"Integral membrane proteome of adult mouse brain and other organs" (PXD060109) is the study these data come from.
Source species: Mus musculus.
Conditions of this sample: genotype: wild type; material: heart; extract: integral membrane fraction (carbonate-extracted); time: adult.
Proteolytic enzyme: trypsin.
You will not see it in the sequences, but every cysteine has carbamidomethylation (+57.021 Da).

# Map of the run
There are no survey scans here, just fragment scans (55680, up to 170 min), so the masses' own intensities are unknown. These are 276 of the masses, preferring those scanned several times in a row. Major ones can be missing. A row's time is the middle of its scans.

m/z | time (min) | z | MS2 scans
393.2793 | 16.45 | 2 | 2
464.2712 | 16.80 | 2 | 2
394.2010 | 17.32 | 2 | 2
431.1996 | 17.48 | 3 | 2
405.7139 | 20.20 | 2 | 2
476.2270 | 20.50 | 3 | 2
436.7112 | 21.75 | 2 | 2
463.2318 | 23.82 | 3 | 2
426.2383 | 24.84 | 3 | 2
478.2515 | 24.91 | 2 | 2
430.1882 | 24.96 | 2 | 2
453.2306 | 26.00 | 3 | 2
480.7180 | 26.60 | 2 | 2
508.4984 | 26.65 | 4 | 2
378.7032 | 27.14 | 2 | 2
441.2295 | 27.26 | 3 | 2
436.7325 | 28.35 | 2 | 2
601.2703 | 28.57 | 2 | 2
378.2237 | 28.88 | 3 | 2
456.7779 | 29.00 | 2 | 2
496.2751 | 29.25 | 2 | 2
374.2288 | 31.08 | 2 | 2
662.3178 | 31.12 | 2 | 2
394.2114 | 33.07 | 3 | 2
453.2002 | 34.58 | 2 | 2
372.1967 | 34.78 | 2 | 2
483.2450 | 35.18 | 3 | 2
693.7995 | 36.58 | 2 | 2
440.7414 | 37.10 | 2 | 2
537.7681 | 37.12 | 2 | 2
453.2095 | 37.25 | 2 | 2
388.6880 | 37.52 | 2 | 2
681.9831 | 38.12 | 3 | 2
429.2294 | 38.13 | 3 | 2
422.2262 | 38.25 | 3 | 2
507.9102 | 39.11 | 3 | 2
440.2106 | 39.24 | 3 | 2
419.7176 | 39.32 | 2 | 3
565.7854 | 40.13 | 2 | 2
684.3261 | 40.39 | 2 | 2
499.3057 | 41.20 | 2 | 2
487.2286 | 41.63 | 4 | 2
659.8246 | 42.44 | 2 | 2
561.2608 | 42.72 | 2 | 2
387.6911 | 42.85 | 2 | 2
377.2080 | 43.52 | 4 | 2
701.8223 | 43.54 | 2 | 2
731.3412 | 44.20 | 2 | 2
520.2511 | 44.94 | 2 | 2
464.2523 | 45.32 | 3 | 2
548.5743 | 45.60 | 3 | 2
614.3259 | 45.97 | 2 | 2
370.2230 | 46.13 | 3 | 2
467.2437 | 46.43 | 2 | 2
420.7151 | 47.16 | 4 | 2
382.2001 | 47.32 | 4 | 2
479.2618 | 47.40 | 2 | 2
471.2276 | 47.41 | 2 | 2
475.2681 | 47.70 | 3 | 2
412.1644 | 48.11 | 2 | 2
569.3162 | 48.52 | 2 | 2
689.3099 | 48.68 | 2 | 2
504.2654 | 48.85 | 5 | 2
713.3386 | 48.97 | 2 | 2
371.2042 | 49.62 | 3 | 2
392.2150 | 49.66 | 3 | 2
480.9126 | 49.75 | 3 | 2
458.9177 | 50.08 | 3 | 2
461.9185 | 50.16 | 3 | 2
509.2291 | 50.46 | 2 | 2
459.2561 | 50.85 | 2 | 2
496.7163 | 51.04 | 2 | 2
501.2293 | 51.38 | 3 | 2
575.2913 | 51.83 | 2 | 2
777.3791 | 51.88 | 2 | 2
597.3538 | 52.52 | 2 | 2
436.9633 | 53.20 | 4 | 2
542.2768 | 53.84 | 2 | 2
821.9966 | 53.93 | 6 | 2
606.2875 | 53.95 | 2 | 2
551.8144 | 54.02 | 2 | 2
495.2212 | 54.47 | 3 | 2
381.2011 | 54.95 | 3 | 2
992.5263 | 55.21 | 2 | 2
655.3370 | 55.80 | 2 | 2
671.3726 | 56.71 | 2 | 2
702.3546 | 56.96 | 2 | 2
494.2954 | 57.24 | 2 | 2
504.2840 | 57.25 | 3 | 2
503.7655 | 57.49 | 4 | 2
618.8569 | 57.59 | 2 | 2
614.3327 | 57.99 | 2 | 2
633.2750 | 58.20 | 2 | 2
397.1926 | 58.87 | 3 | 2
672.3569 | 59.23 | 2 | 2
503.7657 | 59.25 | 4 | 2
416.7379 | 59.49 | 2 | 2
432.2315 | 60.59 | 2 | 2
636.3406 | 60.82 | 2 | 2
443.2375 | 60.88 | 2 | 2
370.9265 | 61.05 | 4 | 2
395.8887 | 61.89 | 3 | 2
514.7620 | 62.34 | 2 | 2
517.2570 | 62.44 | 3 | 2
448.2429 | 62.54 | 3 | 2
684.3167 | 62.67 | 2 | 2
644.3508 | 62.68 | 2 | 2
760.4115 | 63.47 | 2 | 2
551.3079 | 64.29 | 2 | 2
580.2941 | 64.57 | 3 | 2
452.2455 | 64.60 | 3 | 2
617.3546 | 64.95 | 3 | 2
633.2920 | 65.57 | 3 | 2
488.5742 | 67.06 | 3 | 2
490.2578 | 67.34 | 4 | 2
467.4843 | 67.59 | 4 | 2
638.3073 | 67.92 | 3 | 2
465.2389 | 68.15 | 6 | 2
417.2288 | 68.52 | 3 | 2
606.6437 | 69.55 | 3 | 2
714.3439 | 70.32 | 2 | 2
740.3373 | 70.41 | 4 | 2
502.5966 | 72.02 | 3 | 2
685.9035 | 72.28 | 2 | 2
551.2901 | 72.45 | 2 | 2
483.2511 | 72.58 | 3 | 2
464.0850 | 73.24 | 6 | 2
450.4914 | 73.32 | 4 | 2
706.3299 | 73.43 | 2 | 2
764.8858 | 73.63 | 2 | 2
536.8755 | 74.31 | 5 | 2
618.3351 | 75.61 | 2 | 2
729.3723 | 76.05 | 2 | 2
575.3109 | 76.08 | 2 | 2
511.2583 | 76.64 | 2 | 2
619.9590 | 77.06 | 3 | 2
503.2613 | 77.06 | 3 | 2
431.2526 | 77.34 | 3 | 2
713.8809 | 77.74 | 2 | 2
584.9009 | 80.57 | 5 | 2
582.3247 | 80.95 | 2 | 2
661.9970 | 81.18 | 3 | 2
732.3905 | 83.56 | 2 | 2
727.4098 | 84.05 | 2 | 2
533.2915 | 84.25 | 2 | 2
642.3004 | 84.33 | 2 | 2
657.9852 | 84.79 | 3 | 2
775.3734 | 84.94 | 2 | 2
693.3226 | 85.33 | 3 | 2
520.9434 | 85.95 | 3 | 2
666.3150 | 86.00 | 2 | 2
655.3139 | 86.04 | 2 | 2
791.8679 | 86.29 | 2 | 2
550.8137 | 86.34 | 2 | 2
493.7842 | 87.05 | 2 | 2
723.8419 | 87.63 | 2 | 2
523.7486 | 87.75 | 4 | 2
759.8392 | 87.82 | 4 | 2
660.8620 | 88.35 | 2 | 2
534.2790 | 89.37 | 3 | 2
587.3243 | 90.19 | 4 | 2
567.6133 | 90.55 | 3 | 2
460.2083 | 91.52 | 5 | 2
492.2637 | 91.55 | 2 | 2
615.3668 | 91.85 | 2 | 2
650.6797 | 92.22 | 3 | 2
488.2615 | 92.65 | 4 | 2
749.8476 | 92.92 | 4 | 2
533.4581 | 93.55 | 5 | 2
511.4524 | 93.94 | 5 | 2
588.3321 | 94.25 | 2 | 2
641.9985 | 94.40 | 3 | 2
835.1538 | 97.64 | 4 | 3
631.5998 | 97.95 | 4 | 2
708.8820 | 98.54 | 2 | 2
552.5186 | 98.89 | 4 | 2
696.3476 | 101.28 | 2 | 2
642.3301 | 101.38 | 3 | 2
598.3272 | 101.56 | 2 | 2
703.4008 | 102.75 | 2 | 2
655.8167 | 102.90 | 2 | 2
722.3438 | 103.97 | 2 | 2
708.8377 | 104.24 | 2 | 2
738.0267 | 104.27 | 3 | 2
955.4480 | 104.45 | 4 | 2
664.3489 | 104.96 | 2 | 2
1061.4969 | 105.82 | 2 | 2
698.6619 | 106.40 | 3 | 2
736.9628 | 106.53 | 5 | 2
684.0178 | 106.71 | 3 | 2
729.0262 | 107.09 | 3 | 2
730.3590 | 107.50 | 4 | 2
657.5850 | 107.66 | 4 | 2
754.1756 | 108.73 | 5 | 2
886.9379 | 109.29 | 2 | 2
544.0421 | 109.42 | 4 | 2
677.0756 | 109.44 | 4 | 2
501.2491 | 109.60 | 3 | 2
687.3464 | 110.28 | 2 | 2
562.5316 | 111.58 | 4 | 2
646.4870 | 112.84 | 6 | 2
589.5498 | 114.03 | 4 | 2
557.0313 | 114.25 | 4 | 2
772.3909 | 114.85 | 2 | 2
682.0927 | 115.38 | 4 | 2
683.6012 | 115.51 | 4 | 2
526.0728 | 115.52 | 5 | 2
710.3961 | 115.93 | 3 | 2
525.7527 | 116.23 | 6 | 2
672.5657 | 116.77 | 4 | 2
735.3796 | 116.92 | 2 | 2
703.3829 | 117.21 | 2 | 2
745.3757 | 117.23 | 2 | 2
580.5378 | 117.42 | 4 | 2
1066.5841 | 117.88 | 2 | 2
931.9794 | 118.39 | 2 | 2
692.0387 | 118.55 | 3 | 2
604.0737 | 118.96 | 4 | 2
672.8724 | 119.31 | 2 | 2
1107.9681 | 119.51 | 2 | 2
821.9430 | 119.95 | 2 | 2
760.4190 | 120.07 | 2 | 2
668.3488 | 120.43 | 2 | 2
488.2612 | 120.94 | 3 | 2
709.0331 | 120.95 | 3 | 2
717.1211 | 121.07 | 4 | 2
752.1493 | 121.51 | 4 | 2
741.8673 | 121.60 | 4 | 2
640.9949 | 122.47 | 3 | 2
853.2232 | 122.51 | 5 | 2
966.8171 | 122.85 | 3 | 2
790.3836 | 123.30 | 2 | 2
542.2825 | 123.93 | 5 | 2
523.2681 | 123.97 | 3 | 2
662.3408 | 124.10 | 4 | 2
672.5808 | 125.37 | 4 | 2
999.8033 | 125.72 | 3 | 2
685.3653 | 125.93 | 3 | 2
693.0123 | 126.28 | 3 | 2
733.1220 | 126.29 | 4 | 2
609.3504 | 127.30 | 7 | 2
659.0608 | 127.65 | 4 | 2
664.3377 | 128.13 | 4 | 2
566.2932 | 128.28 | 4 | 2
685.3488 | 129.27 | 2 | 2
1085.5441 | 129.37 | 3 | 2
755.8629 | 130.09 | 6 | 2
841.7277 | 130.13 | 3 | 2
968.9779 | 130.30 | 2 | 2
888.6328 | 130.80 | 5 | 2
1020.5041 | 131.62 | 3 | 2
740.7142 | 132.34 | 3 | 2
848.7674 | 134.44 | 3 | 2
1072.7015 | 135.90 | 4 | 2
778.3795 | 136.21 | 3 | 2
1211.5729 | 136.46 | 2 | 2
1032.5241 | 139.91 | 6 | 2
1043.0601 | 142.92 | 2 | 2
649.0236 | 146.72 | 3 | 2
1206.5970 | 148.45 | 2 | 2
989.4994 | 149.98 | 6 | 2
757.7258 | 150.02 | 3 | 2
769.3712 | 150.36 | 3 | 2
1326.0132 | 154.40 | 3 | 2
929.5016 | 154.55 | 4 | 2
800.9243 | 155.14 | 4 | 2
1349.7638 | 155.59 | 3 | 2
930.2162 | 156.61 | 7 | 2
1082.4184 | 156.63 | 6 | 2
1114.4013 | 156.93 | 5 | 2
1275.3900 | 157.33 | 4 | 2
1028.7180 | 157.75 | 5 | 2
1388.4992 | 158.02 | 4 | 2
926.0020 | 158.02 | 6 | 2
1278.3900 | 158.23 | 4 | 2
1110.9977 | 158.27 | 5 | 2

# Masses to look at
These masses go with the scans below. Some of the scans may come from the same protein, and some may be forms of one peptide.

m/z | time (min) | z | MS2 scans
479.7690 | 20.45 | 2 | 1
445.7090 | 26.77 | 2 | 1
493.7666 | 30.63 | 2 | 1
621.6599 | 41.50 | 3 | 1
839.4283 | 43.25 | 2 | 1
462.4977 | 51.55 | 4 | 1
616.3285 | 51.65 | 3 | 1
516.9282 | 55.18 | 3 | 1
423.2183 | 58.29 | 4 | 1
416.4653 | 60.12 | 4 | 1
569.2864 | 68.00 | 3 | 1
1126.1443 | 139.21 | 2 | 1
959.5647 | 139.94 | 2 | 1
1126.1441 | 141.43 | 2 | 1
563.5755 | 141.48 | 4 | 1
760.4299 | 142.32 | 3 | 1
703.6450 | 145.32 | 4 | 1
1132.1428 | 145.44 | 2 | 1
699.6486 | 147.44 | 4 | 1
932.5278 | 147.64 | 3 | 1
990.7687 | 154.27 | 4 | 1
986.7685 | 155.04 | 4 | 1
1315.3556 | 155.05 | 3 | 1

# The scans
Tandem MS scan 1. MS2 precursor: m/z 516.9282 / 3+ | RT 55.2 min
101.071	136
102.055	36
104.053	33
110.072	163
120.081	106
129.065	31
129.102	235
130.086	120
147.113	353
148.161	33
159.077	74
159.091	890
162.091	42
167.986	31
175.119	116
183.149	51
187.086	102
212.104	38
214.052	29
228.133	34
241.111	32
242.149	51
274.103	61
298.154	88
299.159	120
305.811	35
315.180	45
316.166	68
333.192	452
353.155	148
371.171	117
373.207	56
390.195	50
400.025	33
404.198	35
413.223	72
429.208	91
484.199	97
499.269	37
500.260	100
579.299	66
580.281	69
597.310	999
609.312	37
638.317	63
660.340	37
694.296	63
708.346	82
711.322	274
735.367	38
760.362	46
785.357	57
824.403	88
First choice: TNHMINLQPSHTR - 0.99
Protein: NADH-ubiquinone oxidoreductase chain 4 (Mtnd4, P03911)
Assignments: 101.071 -> imm(Q); 104.053 -> imm(M); 110.072 -> imm(H); 175.119 -> y1; 299.159 -> y5^2; 353.155 -> b3; 404.198 -> b7-NH3^2; 413.223 -> y3; 484.199 -> b4; 500.260 -> y4; 579.299 -> y5-H2O; 580.281 -> y5-NH3; 597.310 -> y5; 694.296 -> b6-NH3; 708.346 -> y6-NH3; 711.322 -> b6; 824.403 -> b7

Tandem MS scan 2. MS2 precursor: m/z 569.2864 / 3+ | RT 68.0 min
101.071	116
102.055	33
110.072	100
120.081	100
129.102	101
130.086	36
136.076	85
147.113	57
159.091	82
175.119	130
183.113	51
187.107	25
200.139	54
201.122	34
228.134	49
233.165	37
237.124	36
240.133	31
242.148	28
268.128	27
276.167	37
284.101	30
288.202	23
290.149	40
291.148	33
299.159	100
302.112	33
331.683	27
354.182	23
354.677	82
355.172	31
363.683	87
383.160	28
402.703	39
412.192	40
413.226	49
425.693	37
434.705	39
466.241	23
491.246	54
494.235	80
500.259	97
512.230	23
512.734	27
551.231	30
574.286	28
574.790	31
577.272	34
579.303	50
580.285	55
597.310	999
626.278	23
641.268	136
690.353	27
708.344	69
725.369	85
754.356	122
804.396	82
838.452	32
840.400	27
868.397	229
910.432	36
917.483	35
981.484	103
Compared with scan 1, this peptide measures about 157.07 Da heavier. Shared peaks include that scan's y1, y3, y4, y5 and y5^2. Moved by the same mass: that scan's b4 to 641.268 (b5 here), b6 to 868.397 (b7 here), b7 to 981.484 (b8 here).
First choice: (+27.99)-LTNHM(+15.99)INLQPSHTR - 0.80; else LT(+27.99)NHM(+15.99)INLQPSHTR - 0.05
Too few site-determining ions to place the modification firmly.
Protein: NADH-ubiquinone oxidoreductase chain 4 (Mtnd4, P03911)
Assignments, assuming the first: 101.071 -> imm(Q); 110.072 -> imm(H); 175.119 -> y1; 200.139 -> IN-CO internal; 228.134 -> IN internal; 242.148 -> LQ internal; 276.167 -> y2; 299.159 -> y5^2; 354.182 -> y6-H2O^2; 354.677 -> y6-NH3^2; 413.226 -> y3; 425.693 -> b7-H2O^2; 434.705 -> b7^2; 466.241 -> a4; 491.246 -> b8^2; 494.235 -> b4; 500.259 -> y4; 512.230 -> NHM(+15.99)I internal; 577.272 -> b5-CH4SO; 579.303 -> y5-H2O; 580.285 -> y5-NH3; 597.310 -> y5; 641.268 -> b5; 690.353 -> b6-CH4SO; 708.344 -> y6-NH3; 725.369 -> y6; 754.356 -> b6; 804.396 -> b7-CH4SO; 838.452 -> y7; 840.400 -> a7; 868.397 -> b7; 917.483 -> b8-CH4SO; 981.484 -> b8

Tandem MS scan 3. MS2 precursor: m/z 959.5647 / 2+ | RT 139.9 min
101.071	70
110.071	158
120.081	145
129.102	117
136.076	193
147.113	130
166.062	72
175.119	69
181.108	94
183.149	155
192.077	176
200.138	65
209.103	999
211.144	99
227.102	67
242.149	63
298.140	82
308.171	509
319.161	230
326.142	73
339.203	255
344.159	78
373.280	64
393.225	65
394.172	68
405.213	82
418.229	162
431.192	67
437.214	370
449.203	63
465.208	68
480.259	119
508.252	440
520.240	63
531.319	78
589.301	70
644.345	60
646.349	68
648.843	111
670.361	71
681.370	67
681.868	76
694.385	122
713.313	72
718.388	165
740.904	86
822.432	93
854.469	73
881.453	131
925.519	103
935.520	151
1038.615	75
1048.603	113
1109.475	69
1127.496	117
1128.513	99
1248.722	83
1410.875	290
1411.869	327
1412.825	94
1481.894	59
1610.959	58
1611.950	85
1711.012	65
First choice: AHVEAPIAGSMILAAILLK - 0.99
Protein: NADH-ubiquinone oxidoreductase chain 4 (Mtnd4, P03911)
Assignments: 110.071 -> imm(H); 129.102 -> y1-H2O; 147.113 -> y1; 181.108 -> a2; 183.149 -> PI-CO internal; 209.103 -> b2; 211.144 -> PI internal; 242.149 -> IAG internal; 298.140 -> EAP internal; 308.171 -> b3; 339.203 -> PIAG internal; 373.280 -> y3; 437.214 -> b4; 480.259 -> a5; 508.252 -> b5; 589.301 -> b12^2; 681.370 -> b14^2; 681.868 -> b14^2 iso1; 718.388 -> b7; 1410.875 -> y14; 1411.869 -> y14 iso1; 1610.959 -> y16; 1611.950 -> y16 iso1

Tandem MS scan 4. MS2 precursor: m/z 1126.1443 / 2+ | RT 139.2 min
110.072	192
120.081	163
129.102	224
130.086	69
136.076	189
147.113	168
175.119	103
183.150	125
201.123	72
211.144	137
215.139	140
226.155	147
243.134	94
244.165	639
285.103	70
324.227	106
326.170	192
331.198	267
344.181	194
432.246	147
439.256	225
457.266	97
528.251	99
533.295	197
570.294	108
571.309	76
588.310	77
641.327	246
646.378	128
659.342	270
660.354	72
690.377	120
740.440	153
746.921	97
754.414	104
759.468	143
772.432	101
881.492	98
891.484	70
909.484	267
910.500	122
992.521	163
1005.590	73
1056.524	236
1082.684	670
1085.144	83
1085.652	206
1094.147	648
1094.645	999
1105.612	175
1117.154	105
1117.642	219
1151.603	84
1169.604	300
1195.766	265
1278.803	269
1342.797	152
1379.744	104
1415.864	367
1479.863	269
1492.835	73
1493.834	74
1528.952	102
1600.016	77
First choice: ELTLMALHM(+15.99)IPLILLTTSPK - 0.99
Protein: NADH-ubiquinone oxidoreductase chain 4 (Mtnd4, P03911)
Assignments: 110.072 -> imm(H); 129.102 -> y1-H2O; 130.086 -> y1-NH3; 147.113 -> y1; 183.150 -> IP-CO internal; 211.144 -> IP internal; 215.139 -> a2; 226.155 -> y2-H2O; 243.134 -> b2; 244.165 -> y2; 285.103 -> HM(+15.99) internal; 324.227 -> IPL internal; 326.170 -> b3-H2O; 331.198 -> y3; 344.181 -> b3; 432.246 -> y4; 439.256 -> b4-H2O; 457.266 -> b4; 533.295 -> y5; 570.294 -> b5-H2O; 588.310 -> b5; 641.327 -> b6-H2O; 646.378 -> y6; 659.342 -> b6; 690.377 -> b12^2; 740.440 -> y13^2; 746.921 -> b13^2; 754.414 -> b7-H2O; 759.468 -> y7; 772.432 -> b7; 881.492 -> a8; 891.484 -> b8-H2O; 909.484 -> b8; 992.521 -> b9-CH4SO; 1056.524 -> b9; 1082.684 -> y10; 1094.147 -> prec-CH4SO^2; 1094.645 -> prec-CH4SO^2 iso1; 1105.612 -> b10-CH4SO; 1117.154 -> prec-H2O^2; 1117.642 -> prec-NH3^2; 1151.603 -> b10-H2O; 1169.604 -> b10; 1195.766 -> y11; 1278.803 -> y12-CH4SO; 1342.797 -> y12; 1379.744 -> b12; 1415.864 -> y13-CH4SO; 1479.863 -> y13; 1492.835 -> b13; 1493.834 -> b13 iso1; 1528.952 -> y14-CH4SO

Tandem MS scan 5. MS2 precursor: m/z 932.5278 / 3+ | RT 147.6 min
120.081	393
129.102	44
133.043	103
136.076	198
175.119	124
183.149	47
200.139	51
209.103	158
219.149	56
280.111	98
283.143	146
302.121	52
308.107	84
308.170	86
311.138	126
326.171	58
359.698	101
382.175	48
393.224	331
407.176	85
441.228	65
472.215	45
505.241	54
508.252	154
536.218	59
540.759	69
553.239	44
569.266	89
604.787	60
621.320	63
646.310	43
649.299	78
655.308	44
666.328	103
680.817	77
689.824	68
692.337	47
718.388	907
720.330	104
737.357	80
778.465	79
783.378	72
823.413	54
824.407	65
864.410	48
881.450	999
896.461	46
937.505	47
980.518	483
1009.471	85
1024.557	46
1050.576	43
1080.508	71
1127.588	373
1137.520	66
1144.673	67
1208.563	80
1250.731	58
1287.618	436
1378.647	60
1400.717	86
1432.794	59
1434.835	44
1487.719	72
Relative to scan 3, the neutral mass is about 877.45 Da heavier. Shared peaks include that scan's b2, b3, b5 and b7. Moved by the same mass: scan 3's y1 to 1024.557 (y9 here), y3 to 1250.731 (y11 here).
First choice: AHVEAPIAGSMILAAILLKLGSYGMIR - 0.90
Protein: NADH-ubiquinone oxidoreductase chain 4 (Mtnd4, P03911)
Assignments: 136.076 -> imm(Y); 175.119 -> y1; 209.103 -> b2; 308.170 -> b3; 359.698 -> b7^2; 508.252 -> b5; 718.388 -> b7; 783.378 -> y7; 896.461 -> y8; 1024.557 -> y9; 1144.673 -> y22^2; 1250.731 -> y11; 1434.835 -> y13
Likely co-fragmented peptide: YFAGNLASGGAAGATSLCFVYPLDFAR, charge 3, m/z 932.79; its peaks: 311.138 -> b2; 382.175 -> b3; 393.224 -> y3; 553.239 -> b5; 666.328 -> b6; 737.357 -> b7; 881.450 -> y7; 980.518 -> y8; 1009.471 -> b11; 1080.508 -> b12; 1127.588 -> y9; 1208.563 -> b14; 1287.618 -> y10

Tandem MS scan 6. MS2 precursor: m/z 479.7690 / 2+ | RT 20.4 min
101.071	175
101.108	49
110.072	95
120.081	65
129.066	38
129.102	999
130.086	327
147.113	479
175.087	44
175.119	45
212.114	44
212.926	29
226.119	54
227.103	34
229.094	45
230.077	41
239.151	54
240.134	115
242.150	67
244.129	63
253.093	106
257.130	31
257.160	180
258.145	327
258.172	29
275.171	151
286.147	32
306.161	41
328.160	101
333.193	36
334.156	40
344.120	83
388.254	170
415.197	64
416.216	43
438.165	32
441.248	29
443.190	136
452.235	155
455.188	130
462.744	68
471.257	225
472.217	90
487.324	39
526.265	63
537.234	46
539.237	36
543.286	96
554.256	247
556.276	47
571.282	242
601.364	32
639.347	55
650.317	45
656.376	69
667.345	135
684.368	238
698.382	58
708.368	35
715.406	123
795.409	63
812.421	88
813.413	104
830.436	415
First choice: KDNNVLQK - 0.99
Protein: NADH-ubiquinone oxidoreductase chain 4 (Mtnd4, P03911)
Assignments: 101.071 -> imm(Q); 101.108 -> a1; 129.102 -> y1-H2O; 130.086 -> y1-NH3; 147.113 -> y1; 226.119 -> b2-H2O; 227.103 -> b2-NH3; 229.094 -> NN internal; 230.077 -> DN internal; 242.150 -> LQ internal; 244.129 -> b2; 257.160 -> y2-H2O; 258.145 -> y2-NH3; 275.171 -> y2; 286.147 -> b5^2; 328.160 -> NNV internal; 344.120 -> DNN internal; 388.254 -> y3; 441.248 -> NNVL internal; 443.190 -> DNNV internal; 455.188 -> b4-NH3; 471.257 -> prec-NH3^2; 472.217 -> b4; 487.324 -> y4; 543.286 -> a5; 554.256 -> b5-NH3; 571.282 -> b5; 601.364 -> y5; 656.376 -> a6; 667.345 -> b6-NH3; 684.368 -> b6; 698.382 -> y6-NH3; 715.406 -> y6; 812.421 -> b7; 813.413 -> y7-NH3; 830.436 -> y7

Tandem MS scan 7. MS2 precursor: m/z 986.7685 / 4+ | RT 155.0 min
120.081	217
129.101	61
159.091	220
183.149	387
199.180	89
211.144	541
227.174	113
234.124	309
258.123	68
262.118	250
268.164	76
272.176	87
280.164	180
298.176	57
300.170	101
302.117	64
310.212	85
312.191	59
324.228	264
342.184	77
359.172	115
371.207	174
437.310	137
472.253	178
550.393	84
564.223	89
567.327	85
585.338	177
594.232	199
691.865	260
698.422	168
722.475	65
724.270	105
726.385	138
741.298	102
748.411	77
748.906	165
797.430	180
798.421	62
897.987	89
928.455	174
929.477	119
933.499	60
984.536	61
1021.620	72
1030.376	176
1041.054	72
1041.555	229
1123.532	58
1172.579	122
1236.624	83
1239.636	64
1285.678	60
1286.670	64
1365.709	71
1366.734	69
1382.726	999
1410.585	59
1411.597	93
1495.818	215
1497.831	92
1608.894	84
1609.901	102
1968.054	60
First choice: NFSNMFSSDPLSTPLIILTAWLLPLMLMASQNHLK - 0.90
Protein: NADH-ubiquinone oxidoreductase chain 4 (Mtnd4, P03911)
Assignments: 120.081 -> imm(F); 129.101 -> y1-H2O; 159.091 -> imm(W); 183.149 -> PL-CO internal; 199.180 -> LI-CO internal; 211.144 -> PL internal; 227.174 -> LI internal; 234.124 -> a2; 258.123 -> AW internal; 262.118 -> b2; 272.176 -> WL-CO internal; 280.164 -> PLS-H2O internal; 298.176 -> PLS internal; 300.170 -> WL internal; 312.191 -> TPL internal; 324.228 -> PLI internal; 342.184 -> PLM internal; 359.172 -> TAW internal; 371.207 -> AWL internal; 437.310 -> PLII internal; 472.253 -> LTAW internal; 550.393 -> PLIIL internal; 594.232 -> b5; 691.865 -> y12^2; 724.270 -> b6-NH3; 726.385 -> y6; 741.298 -> b6; 748.411 -> y13^2; 797.430 -> y7; 897.987 -> y15^2; 928.455 -> y8; 933.499 -> y16^2; 1030.376 -> b9; 1041.555 -> y9; 1172.579 -> y10; 1285.678 -> y11; 1365.709 -> y12-NH3; 1382.726 -> y12; 1410.585 -> b13-H2O; 1411.597 -> b13-NH3; 1495.818 -> y13; 1608.894 -> y14; 1609.901 -> y14 iso1

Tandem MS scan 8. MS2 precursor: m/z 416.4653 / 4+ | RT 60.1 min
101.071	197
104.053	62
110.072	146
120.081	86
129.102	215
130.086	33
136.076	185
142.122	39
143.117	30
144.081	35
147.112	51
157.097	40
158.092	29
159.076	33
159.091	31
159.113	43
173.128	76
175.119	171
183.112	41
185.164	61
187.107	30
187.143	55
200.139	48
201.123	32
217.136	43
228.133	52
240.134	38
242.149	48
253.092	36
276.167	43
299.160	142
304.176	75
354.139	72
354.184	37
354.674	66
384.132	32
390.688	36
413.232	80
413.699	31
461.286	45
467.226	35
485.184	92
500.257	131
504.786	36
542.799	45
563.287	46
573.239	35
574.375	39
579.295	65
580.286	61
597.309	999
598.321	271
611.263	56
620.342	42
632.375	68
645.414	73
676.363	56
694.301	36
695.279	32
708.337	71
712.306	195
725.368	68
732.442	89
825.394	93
Relative to scan 1, the neutral mass is about 114.07 Da heavier. The peaks in common include scan 1's y1, y3, y4, y5 and y5^2. Shifted by that mass: scan 1's b3 to 467.226 (b4 here), b6 to 825.394 (b7 here).
First choice: LTN(+0.98)HMINLQPSHTR - 0.80; else LTNHMIN(+0.98)LQPSHTR - 0.15
Too few site-determining ions to place the modification firmly.
Protein: NADH-ubiquinone oxidoreductase chain 4 (Mtnd4, P03911)
Assignments, assuming the first: 101.071 -> imm(Q); 104.053 -> imm(M); 110.072 -> imm(H); 158.092 -> y1-NH3; 175.119 -> y1; 187.143 -> a2; 200.139 -> IN-CO internal; 228.133 -> IN internal; 242.149 -> LQ internal; 253.092 -> N(+0.98)H internal; 276.167 -> y2; 299.160 -> y5^2; 354.139 -> TN(+0.98)H internal; 354.184 -> y6-H2O^2; 354.674 -> y6-NH3^2; 384.132 -> N(+0.98)HM internal; 413.232 -> y3; 467.226 -> b4; 485.184 -> TN(+0.98)HM internal; 500.257 -> y4; 579.295 -> y5-H2O; 580.286 -> y5-NH3; 597.309 -> y5; 708.337 -> y6-NH3; 725.368 -> y6; 825.394 -> b7

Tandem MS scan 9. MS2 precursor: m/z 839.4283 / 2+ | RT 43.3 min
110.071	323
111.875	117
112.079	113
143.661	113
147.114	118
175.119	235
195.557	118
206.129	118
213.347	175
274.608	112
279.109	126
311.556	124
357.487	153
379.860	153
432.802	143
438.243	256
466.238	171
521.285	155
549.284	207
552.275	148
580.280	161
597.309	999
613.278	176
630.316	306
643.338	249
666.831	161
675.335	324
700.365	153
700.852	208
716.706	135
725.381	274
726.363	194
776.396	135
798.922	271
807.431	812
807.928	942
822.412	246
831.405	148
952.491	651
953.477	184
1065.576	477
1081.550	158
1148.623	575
Compared with scan 1, this peptide measures about 129.08 Da heavier. The peaks in common include scan 1's y1 and y5. Shifted by that mass: that scan's b4 to 613.278 (b5 here), b7 to 953.477 (b8 here).
First choice: LTNHM(+15.99)INLQPSHTR - 0.99
Protein: NADH-ubiquinone oxidoreductase chain 4 (Mtnd4, P03911)
Assignments: 110.071 -> imm(H); 175.119 -> y1; 438.243 -> a4; 466.238 -> b4; 580.280 -> y5-NH3; 597.309 -> y5; 613.278 -> b5; 643.338 -> y11-CH4SO^2; 666.831 -> y11-NH3^2; 675.335 -> y11^2; 725.381 -> y6; 726.363 -> b6; 807.431 -> prec-CH4SO^2; 807.928 -> prec-CH4SO^2 iso1; 952.491 -> y8; 953.477 -> b8; 1065.576 -> y9; 1081.550 -> b9

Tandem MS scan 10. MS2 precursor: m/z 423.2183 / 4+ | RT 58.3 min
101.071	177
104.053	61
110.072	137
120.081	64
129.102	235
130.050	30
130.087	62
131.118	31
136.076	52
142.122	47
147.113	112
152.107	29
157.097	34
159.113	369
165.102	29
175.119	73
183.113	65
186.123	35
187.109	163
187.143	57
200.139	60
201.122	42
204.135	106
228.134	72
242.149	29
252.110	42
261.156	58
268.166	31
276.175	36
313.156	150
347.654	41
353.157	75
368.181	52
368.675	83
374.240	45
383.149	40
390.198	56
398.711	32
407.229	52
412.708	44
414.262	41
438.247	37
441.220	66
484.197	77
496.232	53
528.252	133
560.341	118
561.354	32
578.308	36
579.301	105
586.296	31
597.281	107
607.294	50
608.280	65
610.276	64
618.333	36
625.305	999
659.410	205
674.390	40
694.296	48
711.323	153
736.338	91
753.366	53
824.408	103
First choice: LTNHMINLQPSHT(+27.99)R - 0.80; else LTNHMINLQPS(+27.99)HTR - 0.05
Too few site-determining ions to place the modification firmly.
Protein: NADH-ubiquinone oxidoreductase chain 4 (Mtnd4, P03911)
Assignments, assuming the first: 101.071 -> imm(Q); 104.053 -> imm(M); 110.072 -> imm(H); 175.119 -> y1; 187.143 -> a2; 200.139 -> IN-CO internal; 228.134 -> IN internal; 242.149 -> LQ internal; 252.110 -> NH internal; 313.156 -> y5^2; 353.157 -> TNH internal; 368.181 -> y6-H2O^2; 368.675 -> y6-NH3^2; 383.149 -> NHM internal; 412.708 -> b7^2; 441.220 -> y3; 484.197 -> TNHM internal; 496.232 -> NHMI internal; 528.252 -> y4; 597.281 -> b5; 607.294 -> y5-H2O; 608.280 -> y5-NH3; 625.305 -> y5; 736.338 -> y6-NH3; 753.366 -> y6; 824.408 -> b7

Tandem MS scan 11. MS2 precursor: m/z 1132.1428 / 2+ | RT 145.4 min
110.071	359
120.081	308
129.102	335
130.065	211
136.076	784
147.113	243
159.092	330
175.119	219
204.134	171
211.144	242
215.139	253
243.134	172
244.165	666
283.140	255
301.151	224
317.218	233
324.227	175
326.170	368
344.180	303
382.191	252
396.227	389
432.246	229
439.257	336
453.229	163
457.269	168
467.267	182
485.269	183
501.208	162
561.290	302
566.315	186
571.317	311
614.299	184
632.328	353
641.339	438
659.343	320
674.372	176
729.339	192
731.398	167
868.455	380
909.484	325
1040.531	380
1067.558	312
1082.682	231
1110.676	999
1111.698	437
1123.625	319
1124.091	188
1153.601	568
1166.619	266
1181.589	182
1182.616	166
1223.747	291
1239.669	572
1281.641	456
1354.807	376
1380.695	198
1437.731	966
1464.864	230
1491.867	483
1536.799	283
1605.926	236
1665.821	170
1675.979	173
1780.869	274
Against scan 4, the neutral mass is about 12.00 Da heavier. Shared peaks include that scan's b2, b3, b4, b6, b8, y1, y2 and y4. Shifted by that mass: that scan's y12 to 1354.807, y13 to 1491.867.
First choice: ELTLMALHMIPLILLT(+27.99)TSPK - 0.80; else ELTLMALHMIPLILLTTS(+27.99)PK - 0.05
Too few site-determining ions to place the modification firmly.
Protein: NADH-ubiquinone oxidoreductase chain 4 (Mtnd4, P03911)
Assignments, assuming the first: 110.071 -> imm(H); 129.102 -> y1-H2O; 147.113 -> y1; 211.144 -> IP internal; 215.139 -> a2; 243.134 -> b2; 244.165 -> y2; 324.227 -> IPL internal; 326.170 -> b3-H2O; 344.180 -> b3; 382.191 -> LHM internal; 432.246 -> y4; 439.257 -> b4-H2O; 453.229 -> MALH internal; 457.269 -> b4; 561.290 -> y5; 641.339 -> b6-H2O; 659.343 -> b6; 674.372 -> y6; 909.484 -> b8; 1040.531 -> b9; 1110.676 -> y10; 1123.625 -> prec-NH3^2; 1153.601 -> b10; 1223.747 -> y11; 1354.807 -> y12; 1491.867 -> y13; 1675.979 -> y15

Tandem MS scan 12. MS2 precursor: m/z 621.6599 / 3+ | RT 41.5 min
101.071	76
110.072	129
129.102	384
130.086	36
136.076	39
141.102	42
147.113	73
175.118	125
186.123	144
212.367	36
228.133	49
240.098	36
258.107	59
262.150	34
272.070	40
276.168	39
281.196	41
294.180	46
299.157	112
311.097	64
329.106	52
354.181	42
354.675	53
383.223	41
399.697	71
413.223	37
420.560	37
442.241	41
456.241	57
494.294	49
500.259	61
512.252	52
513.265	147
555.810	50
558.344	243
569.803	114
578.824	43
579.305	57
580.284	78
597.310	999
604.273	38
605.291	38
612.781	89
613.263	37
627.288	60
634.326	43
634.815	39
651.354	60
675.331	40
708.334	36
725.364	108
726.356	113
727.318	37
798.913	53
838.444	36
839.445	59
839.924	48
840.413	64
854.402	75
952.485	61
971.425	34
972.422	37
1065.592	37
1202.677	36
Relative to scan 9, the neutral mass is about 185.12 Da heavier. Recurring here: that scan's y1, y5, y6, y8, y9 and y11^2. Shifted by that mass: that scan's b4 to 651.354 (b6 here).
First choice: GKLTNHM(+15.99)INLQPSHTR - 0.99
Protein: NADH-ubiquinone oxidoreductase chain 4 (Mtnd4, P03911)
Assignments: 101.071 -> imm(Q); 110.072 -> imm(H); 141.102 -> b3-H2O^2; 175.118 -> y1; 186.123 -> b2; 228.133 -> IN internal; 276.168 -> y2; 281.196 -> b3-H2O; 299.157 -> y5^2; 354.181 -> y6-H2O^2; 354.675 -> y6-NH3^2; 383.223 -> b4-NH3; 399.697 -> b7^2; 413.223 -> y3; 456.241 -> b8^2; 500.259 -> y4; 513.265 -> b9^2; 569.803 -> b10^2; 579.305 -> y5-H2O; 580.284 -> y5-NH3; 597.310 -> y5; 634.326 -> b6-NH3; 651.354 -> b6; 675.331 -> y11^2; 708.334 -> y6-NH3; 725.364 -> y6; 838.444 -> y7; 952.485 -> y8; 1065.592 -> y9

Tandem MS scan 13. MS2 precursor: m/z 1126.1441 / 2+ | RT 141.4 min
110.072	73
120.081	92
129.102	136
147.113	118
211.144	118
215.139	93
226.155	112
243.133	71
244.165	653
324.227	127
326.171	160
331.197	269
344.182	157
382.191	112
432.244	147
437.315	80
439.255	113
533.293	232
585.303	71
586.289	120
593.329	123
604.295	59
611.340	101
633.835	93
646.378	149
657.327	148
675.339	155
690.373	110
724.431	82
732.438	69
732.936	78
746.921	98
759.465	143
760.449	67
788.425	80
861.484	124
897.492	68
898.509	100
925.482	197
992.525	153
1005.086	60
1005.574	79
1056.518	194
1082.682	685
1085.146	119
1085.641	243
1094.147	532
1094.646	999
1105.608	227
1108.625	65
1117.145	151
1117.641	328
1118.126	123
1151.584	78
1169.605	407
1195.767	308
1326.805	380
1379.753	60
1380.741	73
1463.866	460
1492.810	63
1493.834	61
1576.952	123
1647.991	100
Same precursor as scan 4, but 2 min later. A modification may sit on another residue here, which would move the fragments between the two sites. Shared peaks include scan 4's y2, y3, y4, y5, y6, y7, y10 and y11.
First choice: ELTLM(+15.99)ALHMIPLILLTTSPK - 0.99
Protein: NADH-ubiquinone oxidoreductase chain 4 (Mtnd4, P03911)
Assignments: 110.072 -> imm(H); 129.102 -> y1-H2O; 147.113 -> y1; 211.144 -> IP internal; 215.139 -> a2; 226.155 -> y2-H2O; 243.133 -> b2; 244.165 -> y2; 324.227 -> IPL internal; 326.171 -> b3-H2O; 331.197 -> y3; 344.182 -> b3; 382.191 -> LHM internal; 432.244 -> y4; 437.315 -> IPLI internal; 439.255 -> b4-H2O; 533.293 -> y5; 585.303 -> b10^2; 586.289 -> b5-H2O; 604.295 -> b5; 611.340 -> b6-CH4SO; 633.835 -> b11^2; 646.378 -> y6; 657.327 -> b6-H2O; 675.339 -> b6; 690.373 -> b12^2; 732.438 -> y13^2; 732.936 -> y13^2 iso1; 746.921 -> b13^2; 759.465 -> y7; 788.425 -> b7; 861.484 -> b8-CH4SO; 897.492 -> a8; 925.482 -> b8; 992.525 -> b9-CH4SO; 1005.086 -> y18^2; 1056.518 -> b9; 1082.682 -> y10; 1094.147 -> prec-CH4SO^2; 1094.646 -> prec-CH4SO^2 iso1; 1105.608 -> b10-CH4SO; 1117.145 -> prec-H2O^2; 1117.641 -> prec-NH3^2; 1151.584 -> b10-H2O; 1169.605 -> b10; 1195.767 -> y11; 1326.805 -> y12; 1379.753 -> b12; 1463.866 -> y13; 1492.810 -> b13; 1576.952 -> y14; 1647.991 -> y15

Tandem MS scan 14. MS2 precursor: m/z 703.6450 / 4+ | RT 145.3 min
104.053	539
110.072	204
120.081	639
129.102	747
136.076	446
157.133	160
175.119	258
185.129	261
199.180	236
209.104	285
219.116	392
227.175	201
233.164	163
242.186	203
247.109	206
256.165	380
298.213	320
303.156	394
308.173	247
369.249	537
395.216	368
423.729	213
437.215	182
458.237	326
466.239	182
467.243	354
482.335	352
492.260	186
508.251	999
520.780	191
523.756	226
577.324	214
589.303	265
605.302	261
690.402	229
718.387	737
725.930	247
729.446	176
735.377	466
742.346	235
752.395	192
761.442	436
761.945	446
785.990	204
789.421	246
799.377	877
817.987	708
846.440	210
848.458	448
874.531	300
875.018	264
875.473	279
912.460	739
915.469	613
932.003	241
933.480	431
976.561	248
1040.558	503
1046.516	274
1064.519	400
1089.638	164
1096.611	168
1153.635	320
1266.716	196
Relative to scan 5, the neutral mass is about 15.99 Da heavier. The peaks in common include scan 5's b2, b3, b5, b7 and y1. Shifted by that mass: scan 5's y7 to 799.377, y8 to 912.460, y9 to 1040.558, y11 to 1266.716.
First choice: AHVEAPIAGSMILAAILLKLGSYGM(+15.99)IR - 0.99
Protein: NADH-ubiquinone oxidoreductase chain 4 (Mtnd4, P03911)
Assignments: 104.053 -> imm(M); 110.072 -> imm(H); 136.076 -> imm(Y); 157.133 -> IA-CO internal; 175.119 -> y1; 185.129 -> IA internal; 199.180 -> IL-CO internal; 209.104 -> b2; 227.175 -> IL internal; 242.186 -> LK internal; 256.165 -> LAA internal; 298.213 -> ILA internal; 303.156 -> b6^2; 308.173 -> b3; 369.249 -> ILAA internal; 395.216 -> b8^2; 423.729 -> b9^2; 437.215 -> b4; 458.237 -> b10-H2O^2; 467.243 -> b10^2; 492.260 -> y4; 508.251 -> b5; 520.780 -> y9^2; 523.756 -> b11-H2O^2; 577.324 -> y10^2; 589.303 -> b12^2; 605.302 -> b6; 690.402 -> y12^2; 718.387 -> b7; 725.930 -> y13^2; 729.446 -> y14-CH4SO^2; 735.377 -> y7-CH4SO; 742.346 -> y6; 761.442 -> y14^2; 761.945 -> y14^2 iso1; 785.990 -> y15-CH4SO^2; 789.421 -> b8; 799.377 -> y7; 817.987 -> y15^2; 846.440 -> b9; 848.458 -> y8-CH4SO; 874.531 -> y16^2; 912.460 -> y8; 915.469 -> b10-H2O; 933.480 -> b10; 976.561 -> y9-CH4SO; 1040.558 -> y9; 1046.516 -> b11-H2O; 1064.519 -> b11; 1089.638 -> y10-CH4SO; 1153.635 -> y10; 1266.716 -> y11

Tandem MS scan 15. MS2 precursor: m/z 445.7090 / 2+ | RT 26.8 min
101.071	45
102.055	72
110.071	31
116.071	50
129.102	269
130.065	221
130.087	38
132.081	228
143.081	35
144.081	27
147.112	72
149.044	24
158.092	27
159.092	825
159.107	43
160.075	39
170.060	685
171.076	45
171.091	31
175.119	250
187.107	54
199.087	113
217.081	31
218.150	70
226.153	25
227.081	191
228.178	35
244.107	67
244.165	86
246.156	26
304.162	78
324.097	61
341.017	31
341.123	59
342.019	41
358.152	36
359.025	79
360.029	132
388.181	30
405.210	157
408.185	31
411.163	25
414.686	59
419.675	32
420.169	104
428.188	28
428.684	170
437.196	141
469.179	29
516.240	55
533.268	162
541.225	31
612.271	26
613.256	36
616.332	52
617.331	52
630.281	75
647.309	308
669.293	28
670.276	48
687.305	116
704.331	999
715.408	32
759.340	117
First choice: WGNQTER - 0.99
Protein: NADH-ubiquinone oxidoreductase chain 4 (Mtnd4, P03911)
Assignments: 101.071 -> imm(Q); 102.055 -> imm(E); 158.092 -> y1-NH3; 159.092 -> imm(W); 175.119 -> y1; 244.107 -> b2; 304.162 -> y2; 341.123 -> b3-NH3; 358.152 -> b3; 388.181 -> y3-NH3; 405.210 -> y3; 437.196 -> prec-NH3^2; 469.179 -> b4-NH3; 516.240 -> y4-NH3; 533.268 -> y4; 630.281 -> y5-NH3; 647.309 -> y5; 687.305 -> y6-NH3; 704.331 -> y6

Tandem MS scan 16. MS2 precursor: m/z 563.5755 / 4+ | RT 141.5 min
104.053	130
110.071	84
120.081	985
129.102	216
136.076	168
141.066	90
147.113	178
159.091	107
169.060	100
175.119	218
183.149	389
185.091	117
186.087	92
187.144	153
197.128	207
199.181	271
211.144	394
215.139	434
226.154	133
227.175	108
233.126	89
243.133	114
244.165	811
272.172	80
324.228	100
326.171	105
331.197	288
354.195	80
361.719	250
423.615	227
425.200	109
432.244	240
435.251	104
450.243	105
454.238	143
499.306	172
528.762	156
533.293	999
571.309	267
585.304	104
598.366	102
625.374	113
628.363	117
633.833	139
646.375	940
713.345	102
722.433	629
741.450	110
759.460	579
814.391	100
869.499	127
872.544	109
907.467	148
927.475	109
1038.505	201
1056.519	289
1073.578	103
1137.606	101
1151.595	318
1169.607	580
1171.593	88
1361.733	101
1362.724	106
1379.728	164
Same neutral mass as scan 13, at another charge and at about the same time. Shared peaks include that scan's b12, y1, y2, y3, y4, y5, y6 and y7.
First choice: ELTLM(+15.99)ALHMIPLILLTTSPK - 0.95
Protein: NADH-ubiquinone oxidoreductase chain 4 (Mtnd4, P03911)
Assignments: 104.053 -> imm(M); 110.071 -> imm(H); 129.102 -> y1-H2O; 147.113 -> y1; 183.149 -> IP-CO internal; 185.091 -> SP internal; 199.181 -> LI-CO internal; 211.144 -> IP internal; 215.139 -> a2; 226.154 -> y2-H2O; 227.175 -> LI internal; 243.133 -> b2; 244.165 -> y2; 324.228 -> IPL internal; 326.171 -> b3-H2O; 331.197 -> y3; 432.244 -> y4; 454.238 -> b8-H2O^2; 528.762 -> b9^2; 533.293 -> y5; 585.304 -> b10^2; 628.363 -> y6-H2O; 633.833 -> b11^2; 646.375 -> y6; 741.450 -> y7-H2O; 759.460 -> y7; 872.544 -> y8; 907.467 -> b8-H2O; 1038.505 -> b9-H2O; 1056.519 -> b9; 1151.595 -> b10-H2O; 1169.607 -> b10; 1361.733 -> b12-H2O; 1379.728 -> b12

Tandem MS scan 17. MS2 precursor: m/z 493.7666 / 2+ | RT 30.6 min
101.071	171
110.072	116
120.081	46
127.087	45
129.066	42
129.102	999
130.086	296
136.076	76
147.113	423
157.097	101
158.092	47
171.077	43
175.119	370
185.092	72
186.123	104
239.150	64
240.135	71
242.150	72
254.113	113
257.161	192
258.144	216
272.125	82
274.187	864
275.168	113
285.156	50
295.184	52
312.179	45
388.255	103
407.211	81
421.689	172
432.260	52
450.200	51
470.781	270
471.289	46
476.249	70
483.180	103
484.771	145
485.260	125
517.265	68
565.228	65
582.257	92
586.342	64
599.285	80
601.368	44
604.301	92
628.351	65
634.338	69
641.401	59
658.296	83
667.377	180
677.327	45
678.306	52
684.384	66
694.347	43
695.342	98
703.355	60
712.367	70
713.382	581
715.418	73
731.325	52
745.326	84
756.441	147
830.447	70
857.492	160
Relative to scan 6, the neutral mass is about 28.00 Da heavier. Recurring here: that scan's y1, y2, y3, y5, y6 and y7. Moved by the same mass: that scan's b2 to 272.125, b5 to 599.285, b6 to 712.367.
First choice: (+27.99)-KDNNVLQK - 0.90
Protein: NADH-ubiquinone oxidoreductase chain 4 (Mtnd4, P03911)
Assignments: 101.071 -> imm(Q); 129.102 -> a1; 130.086 -> y1-NH3; 147.113 -> y1; 157.097 -> b1; 242.150 -> LQ internal; 254.113 -> b2-H2O; 257.161 -> y2-H2O; 258.144 -> y2-NH3; 272.125 -> b2; 275.168 -> y2; 388.255 -> y3; 407.211 -> y7-NH3^2; 483.180 -> b4-NH3; 484.771 -> prec-H2O^2; 485.260 -> prec-NH3^2; 582.257 -> b5-NH3; 599.285 -> b5; 601.368 -> y5; 694.347 -> b6-H2O; 695.342 -> b6-NH3; 712.367 -> b6; 715.418 -> y6; 830.447 -> y7

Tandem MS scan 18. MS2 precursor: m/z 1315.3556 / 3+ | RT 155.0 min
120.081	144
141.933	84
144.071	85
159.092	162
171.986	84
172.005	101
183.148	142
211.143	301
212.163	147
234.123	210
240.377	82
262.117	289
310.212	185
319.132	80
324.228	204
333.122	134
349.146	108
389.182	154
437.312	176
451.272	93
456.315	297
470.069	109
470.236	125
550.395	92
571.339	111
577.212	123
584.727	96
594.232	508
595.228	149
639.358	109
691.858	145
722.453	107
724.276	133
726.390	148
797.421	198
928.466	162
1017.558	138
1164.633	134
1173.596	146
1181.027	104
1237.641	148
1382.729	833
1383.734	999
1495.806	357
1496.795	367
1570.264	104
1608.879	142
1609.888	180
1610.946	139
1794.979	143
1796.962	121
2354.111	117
The same neutral mass as scan 7, at another charge and at about the same time. The peaks in common include scan 7's b5, y6, y7, y8, y12, y12^2, y13 and y14.
First choice: NFSNMFSSDPLSTPLIILTAWLLPLMLMASQNHLK - 0.90
Protein: NADH-ubiquinone oxidoreductase chain 4 (Mtnd4, P03911)
Assignments: 120.081 -> imm(F); 159.092 -> imm(W); 183.148 -> PL-CO internal; 211.143 -> PL internal; 234.123 -> a2; 262.117 -> b2; 324.228 -> PLI internal; 333.122 -> SNM internal; 349.146 -> b3; 437.312 -> PLII internal; 550.395 -> PLIIL internal; 577.212 -> b5-NH3; 594.232 -> b5; 639.358 -> y5; 691.858 -> y12^2; 724.276 -> b6-NH3; 726.390 -> y6; 797.421 -> y7; 928.466 -> y8; 1382.729 -> y12; 1383.734 -> y12 iso1; 1495.806 -> y13; 1608.879 -> y14; 1609.888 -> y14 iso1; 1794.979 -> y15

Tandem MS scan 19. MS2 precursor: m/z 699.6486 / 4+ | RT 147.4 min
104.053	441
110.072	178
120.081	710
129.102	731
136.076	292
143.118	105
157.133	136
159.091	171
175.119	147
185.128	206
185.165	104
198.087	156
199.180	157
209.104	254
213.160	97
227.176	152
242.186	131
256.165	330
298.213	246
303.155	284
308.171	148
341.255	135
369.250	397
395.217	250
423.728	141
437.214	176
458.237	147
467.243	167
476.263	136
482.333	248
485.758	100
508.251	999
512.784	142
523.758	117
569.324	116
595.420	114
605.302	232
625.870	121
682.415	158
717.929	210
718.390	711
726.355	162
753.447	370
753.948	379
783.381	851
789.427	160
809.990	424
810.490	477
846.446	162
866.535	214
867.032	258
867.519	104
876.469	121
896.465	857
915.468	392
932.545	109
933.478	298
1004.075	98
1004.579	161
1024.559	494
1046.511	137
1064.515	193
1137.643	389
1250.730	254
The same neutral mass as scan 5, in a different charge state and at about the same time. Shared peaks include scan 5's b3, b5, b7, y1, y7, y8, y9 and y11.
First choice: AHVEAPIAGSMILAAILLKLGSYGMIR - 0.99
Protein: NADH-ubiquinone oxidoreductase chain 4 (Mtnd4, P03911)
Assignments: 104.053 -> imm(M); 110.072 -> imm(H); 136.076 -> imm(Y); 157.133 -> IA-CO internal; 175.119 -> y1; 185.128 -> IA internal; 199.180 -> IL-CO internal; 209.104 -> b2; 227.176 -> IL internal; 242.186 -> LK internal; 256.165 -> LAA internal; 298.213 -> ILA internal; 303.155 -> b6^2; 308.171 -> b3; 369.250 -> ILAA internal; 395.217 -> b8^2; 423.728 -> b9^2; 437.214 -> b4; 458.237 -> b10-H2O^2; 467.243 -> b10^2; 476.263 -> y4; 508.251 -> b5; 512.784 -> y9^2; 523.758 -> b11-H2O^2; 569.324 -> y10^2; 605.302 -> b6; 625.870 -> y11^2; 682.415 -> y12^2; 717.929 -> y13^2; 718.390 -> b7; 726.355 -> y6; 753.447 -> y14^2; 753.948 -> y14^2 iso1; 783.381 -> y7; 789.427 -> b8; 809.990 -> y15^2; 810.490 -> y15^2 iso1; 846.446 -> b9; 866.535 -> y16^2; 867.032 -> y16^2 iso1; 896.465 -> y8; 915.468 -> b10-H2O; 933.478 -> b10; 1004.075 -> y19^2; 1004.579 -> y19^2 iso1; 1024.559 -> y9; 1046.511 -> b11-H2O; 1064.515 -> b11; 1137.643 -> y10; 1250.730 -> y11

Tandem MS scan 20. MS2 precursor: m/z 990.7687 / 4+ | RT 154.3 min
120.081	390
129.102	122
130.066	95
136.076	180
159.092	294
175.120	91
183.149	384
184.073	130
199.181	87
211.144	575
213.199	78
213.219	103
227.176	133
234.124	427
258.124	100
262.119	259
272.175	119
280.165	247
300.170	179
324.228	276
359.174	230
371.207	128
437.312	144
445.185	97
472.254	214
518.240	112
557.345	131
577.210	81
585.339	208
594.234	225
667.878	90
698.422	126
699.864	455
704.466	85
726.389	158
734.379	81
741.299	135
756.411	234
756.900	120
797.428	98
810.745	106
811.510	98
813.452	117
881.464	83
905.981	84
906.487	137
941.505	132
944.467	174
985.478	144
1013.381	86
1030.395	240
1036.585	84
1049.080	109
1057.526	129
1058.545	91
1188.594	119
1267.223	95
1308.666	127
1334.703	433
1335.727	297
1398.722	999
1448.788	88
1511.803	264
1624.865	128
Compared with scan 18, this peptide measures about 16.00 Da heavier. Recurring here: scan 18's b2, b5, y6 and y7. Moved by the same mass, divided by the ion's charge: scan 18's y8 to 944.467, y12 to 1398.722, y12^2 to 699.864, y13 to 1511.803, y14 to 1624.865.
First choice: NFSNMFSSDPLSTPLIILTAWLLPLMLM(+15.99)ASQNHLK - 0.85
Protein: NADH-ubiquinone oxidoreductase chain 4 (Mtnd4, P03911)
Assignments: 120.081 -> imm(F); 129.102 -> y1-H2O; 159.092 -> imm(W); 183.149 -> PL-CO internal; 199.181 -> LI-CO internal; 211.144 -> PL internal; 227.176 -> LI internal; 234.124 -> a2; 258.124 -> AW internal; 262.119 -> b2; 272.175 -> WL-CO internal; 300.170 -> WL internal; 324.228 -> PLI internal; 359.174 -> TAW internal; 371.207 -> AWL internal; 437.312 -> PLII internal; 445.185 -> b4-H2O; 472.254 -> LTAW internal; 577.210 -> b5-NH3; 594.234 -> b5; 699.864 -> y12^2; 726.389 -> y6; 741.299 -> b6; 756.411 -> y13^2; 797.428 -> y7; 905.981 -> y15^2; 906.487 -> y15^2 iso1; 941.505 -> y16^2; 944.467 -> y8; 1013.381 -> b9-NH3; 1030.395 -> b9; 1188.594 -> y10; 1398.722 -> y12; 1511.803 -> y13; 1624.865 -> y14

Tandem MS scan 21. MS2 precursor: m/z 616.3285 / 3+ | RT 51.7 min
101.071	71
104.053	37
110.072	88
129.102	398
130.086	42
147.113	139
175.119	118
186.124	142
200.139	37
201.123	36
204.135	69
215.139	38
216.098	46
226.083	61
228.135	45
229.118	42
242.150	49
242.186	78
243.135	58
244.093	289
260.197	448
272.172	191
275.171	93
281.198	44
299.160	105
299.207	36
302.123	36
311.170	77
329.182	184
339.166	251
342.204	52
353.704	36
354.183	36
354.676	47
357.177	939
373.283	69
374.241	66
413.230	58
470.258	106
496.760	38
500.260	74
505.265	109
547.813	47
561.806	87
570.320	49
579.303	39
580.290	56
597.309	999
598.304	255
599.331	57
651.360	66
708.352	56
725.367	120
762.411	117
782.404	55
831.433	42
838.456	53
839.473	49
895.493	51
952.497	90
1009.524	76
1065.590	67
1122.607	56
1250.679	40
Relative to scan 12, this peptide measures about 15.99 Da lighter. The peaks in common include that scan's y3, y4, y5, y5^2, y6, y7, y8 and y9. Shifted by that mass, divided by the ion's charge: that scan's b9^2 to 505.265, b10^2 to 561.806.
First choice: GKLTNHMINLQPSHTR - 0.99
Protein: NADH-ubiquinone oxidoreductase chain 4 (Mtnd4, P03911)
Assignments: 101.071 -> imm(Q); 104.053 -> imm(M); 110.072 -> imm(H); 175.119 -> y1; 186.124 -> b2; 281.198 -> b3-H2O; 299.160 -> y5^2; 299.207 -> b3; 311.170 -> LTN-H2O internal; 329.182 -> LTN internal; 354.183 -> y6-H2O^2; 354.676 -> y6-NH3^2; 413.230 -> y3; 496.760 -> b9-NH3^2; 500.260 -> y4; 505.265 -> b9^2; 561.806 -> b10^2; 579.303 -> y5-H2O; 580.290 -> y5-NH3; 597.309 -> y5; 651.360 -> b6; 708.352 -> y6-NH3; 725.367 -> y6; 782.404 -> b7; 831.433 -> y14^2; 838.456 -> y7; 895.493 -> b8; 952.497 -> y8; 1009.524 -> b9; 1065.590 -> y9; 1122.607 -> b10; 1250.679 -> b11

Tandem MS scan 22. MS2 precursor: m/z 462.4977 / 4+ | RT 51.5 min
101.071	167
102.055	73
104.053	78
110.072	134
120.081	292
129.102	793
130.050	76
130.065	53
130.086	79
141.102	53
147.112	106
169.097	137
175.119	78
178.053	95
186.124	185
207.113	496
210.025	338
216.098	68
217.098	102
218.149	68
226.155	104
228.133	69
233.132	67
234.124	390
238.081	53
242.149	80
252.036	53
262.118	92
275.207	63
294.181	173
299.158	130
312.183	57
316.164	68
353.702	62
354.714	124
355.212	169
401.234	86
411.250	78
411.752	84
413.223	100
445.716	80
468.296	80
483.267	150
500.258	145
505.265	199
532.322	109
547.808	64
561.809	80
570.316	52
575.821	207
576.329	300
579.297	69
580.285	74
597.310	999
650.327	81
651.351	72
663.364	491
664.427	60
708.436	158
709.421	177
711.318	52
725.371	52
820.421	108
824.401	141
Same neutral mass as scan 21, at another charge and at about the same time. Shared peaks include that scan's b9^2, b10^2, y1, y3, y4, y5, y5^2 and y6.
First choice: GKLTNHMINLQPSHTR - 0.99
Protein: NADH-ubiquinone oxidoreductase chain 4 (Mtnd4, P03911)
Assignments: 101.071 -> imm(Q); 104.053 -> imm(M); 110.072 -> imm(H); 141.102 -> b3-H2O^2; 169.097 -> b2-NH3; 175.119 -> y1; 186.124 -> b2; 207.113 -> y3^2; 299.158 -> y5^2; 413.223 -> y3; 500.258 -> y4; 505.265 -> b9^2; 561.809 -> b10^2; 579.297 -> y5-H2O; 580.285 -> y5-NH3; 597.310 -> y5; 651.351 -> b6; 725.371 -> y6

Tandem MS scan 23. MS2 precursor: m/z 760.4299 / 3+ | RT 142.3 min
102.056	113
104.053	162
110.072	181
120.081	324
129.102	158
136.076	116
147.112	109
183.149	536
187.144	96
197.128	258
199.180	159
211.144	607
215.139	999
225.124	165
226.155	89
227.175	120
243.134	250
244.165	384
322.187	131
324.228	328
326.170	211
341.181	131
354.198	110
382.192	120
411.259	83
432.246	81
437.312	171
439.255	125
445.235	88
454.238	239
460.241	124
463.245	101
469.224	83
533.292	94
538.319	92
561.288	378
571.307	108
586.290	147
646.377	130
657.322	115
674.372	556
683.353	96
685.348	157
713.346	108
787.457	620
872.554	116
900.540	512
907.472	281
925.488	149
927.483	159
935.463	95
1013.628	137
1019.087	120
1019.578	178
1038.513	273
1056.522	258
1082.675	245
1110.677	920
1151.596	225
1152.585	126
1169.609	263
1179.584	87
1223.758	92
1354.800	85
Relative to scan 4, the neutral mass is about 27.99 Da heavier. The peaks in common include scan 4's b2, b9, b10, y1 and y2. Shifted by that mass: scan 4's y4 to 460.241, y5 to 561.288, y6 to 674.372, y7 to 787.457, y10 to 1110.677.
First choice: ELTLM(+15.99)ALHMIPLILLTTS(+27.99)PK - 0.65; else ELTLM(+15.99)ALHMIPLILLTT(+27.99)SPK - 0.15; else ELTLM(+15.99)ALHMIPLILLT(+27.99)TSPK - 0.10
Too few site-determining ions to place the modification firmly.
Protein: NADH-ubiquinone oxidoreductase chain 4 (Mtnd4, P03911)
Assignments, assuming the first: 102.056 -> a1; 104.053 -> imm(M); 110.072 -> imm(H); 129.102 -> y1-H2O; 147.112 -> y1; 183.149 -> IP-CO internal; 199.180 -> LI-CO internal; 211.144 -> IP internal; 215.139 -> a2; 225.124 -> b2-H2O; 226.155 -> y2-H2O; 227.175 -> LI internal; 243.134 -> b2; 244.165 -> y2; 322.187 -> ALH internal; 324.228 -> IPL internal; 326.170 -> b3-H2O; 341.181 -> y3-H2O; 382.192 -> LHM internal; 437.312 -> IPLI internal; 439.255 -> b4-H2O; 454.238 -> b8-H2O^2; 460.241 -> y4; 463.245 -> b8^2; 469.224 -> M(+15.99)ALH internal; 561.288 -> y5; 586.290 -> b5-H2O; 657.322 -> b6-H2O; 674.372 -> y6; 787.457 -> y7; 900.540 -> y8; 907.472 -> b8-H2O; 925.488 -> b8; 1013.628 -> y9; 1019.087 -> y18^2; 1038.513 -> b9-H2O; 1056.522 -> b9; 1110.677 -> y10; 1151.596 -> b10-H2O; 1169.609 -> b10; 1223.758 -> y11; 1354.800 -> y12

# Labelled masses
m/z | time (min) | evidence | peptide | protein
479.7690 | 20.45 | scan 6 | KDNNVLQK | Mtnd4
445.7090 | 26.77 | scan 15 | WGNQTER | Mtnd4
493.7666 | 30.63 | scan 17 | (+27.99)-KDNNVLQK | Mtnd4
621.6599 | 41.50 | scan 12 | GKLTNHM(+15.99)INLQPSHTR | Mtnd4
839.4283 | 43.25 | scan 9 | LTNHM(+15.99)INLQPSHTR | Mtnd4
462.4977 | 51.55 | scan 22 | GKLTNHMINLQPSHTR | Mtnd4
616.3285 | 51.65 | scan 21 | GKLTNHMINLQPSHTR | Mtnd4
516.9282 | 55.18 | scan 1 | TNHMINLQPSHTR | Mtnd4
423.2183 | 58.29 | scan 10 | LTNHMINLQPSHT(+27.99)R (site uncertain) | Mtnd4
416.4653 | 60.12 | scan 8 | LTN(+0.98)HMINLQPSHTR (site uncertain) | Mtnd4
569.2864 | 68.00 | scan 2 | (+27.99)-LTNHM(+15.99)INLQPSHTR (site uncertain) | Mtnd4
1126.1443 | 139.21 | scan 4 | ELTLMALHM(+15.99)IPLILLTTSPK | Mtnd4
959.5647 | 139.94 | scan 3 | AHVEAPIAGSMILAAILLK | Mtnd4
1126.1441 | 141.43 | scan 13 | ELTLM(+15.99)ALHMIPLILLTTSPK | Mtnd4
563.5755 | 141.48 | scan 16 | ELTLM(+15.99)ALHMIPLILLTTSPK | Mtnd4
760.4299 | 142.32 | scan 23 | ELTLM(+15.99)ALHMIPLILLTTS(+27.99)PK (site uncertain) | Mtnd4
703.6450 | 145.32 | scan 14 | AHVEAPIAGSMILAAILLKLGSYGM(+15.99)IR | Mtnd4
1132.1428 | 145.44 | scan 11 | ELTLMALHMIPLILLT(+27.99)TSPK (site uncertain) | Mtnd4
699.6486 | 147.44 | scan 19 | AHVEAPIAGSMILAAILLKLGSYGMIR | Mtnd4
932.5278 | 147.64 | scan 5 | AHVEAPIAGSMILAAILLKLGSYGMIR | Mtnd4
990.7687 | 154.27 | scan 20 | NFSNMFSSDPLSTPLIILTAWLLPLMLM(+15.99)ASQNHLK | Mtnd4
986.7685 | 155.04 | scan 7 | NFSNMFSSDPLSTPLIILTAWLLPLMLMASQNHLK | Mtnd4
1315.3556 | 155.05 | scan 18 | NFSNMFSSDPLSTPLIILTAWLLPLMLMASQNHLK | Mtnd4

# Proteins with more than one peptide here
- Scans 1, 2, 3, 4, 5, 6, 7, 8, 9, 10, 11, 12, 13, 14, 15, 16, 17, 18, 19, 20, 21, 22 and 23: 9 peptides of NADH-ubiquinone oxidoreductase chain 4 (Mtnd4, P03911). These scans cover residues 51-93, 136-142, 219-245 and 417-452 of its 459 residues.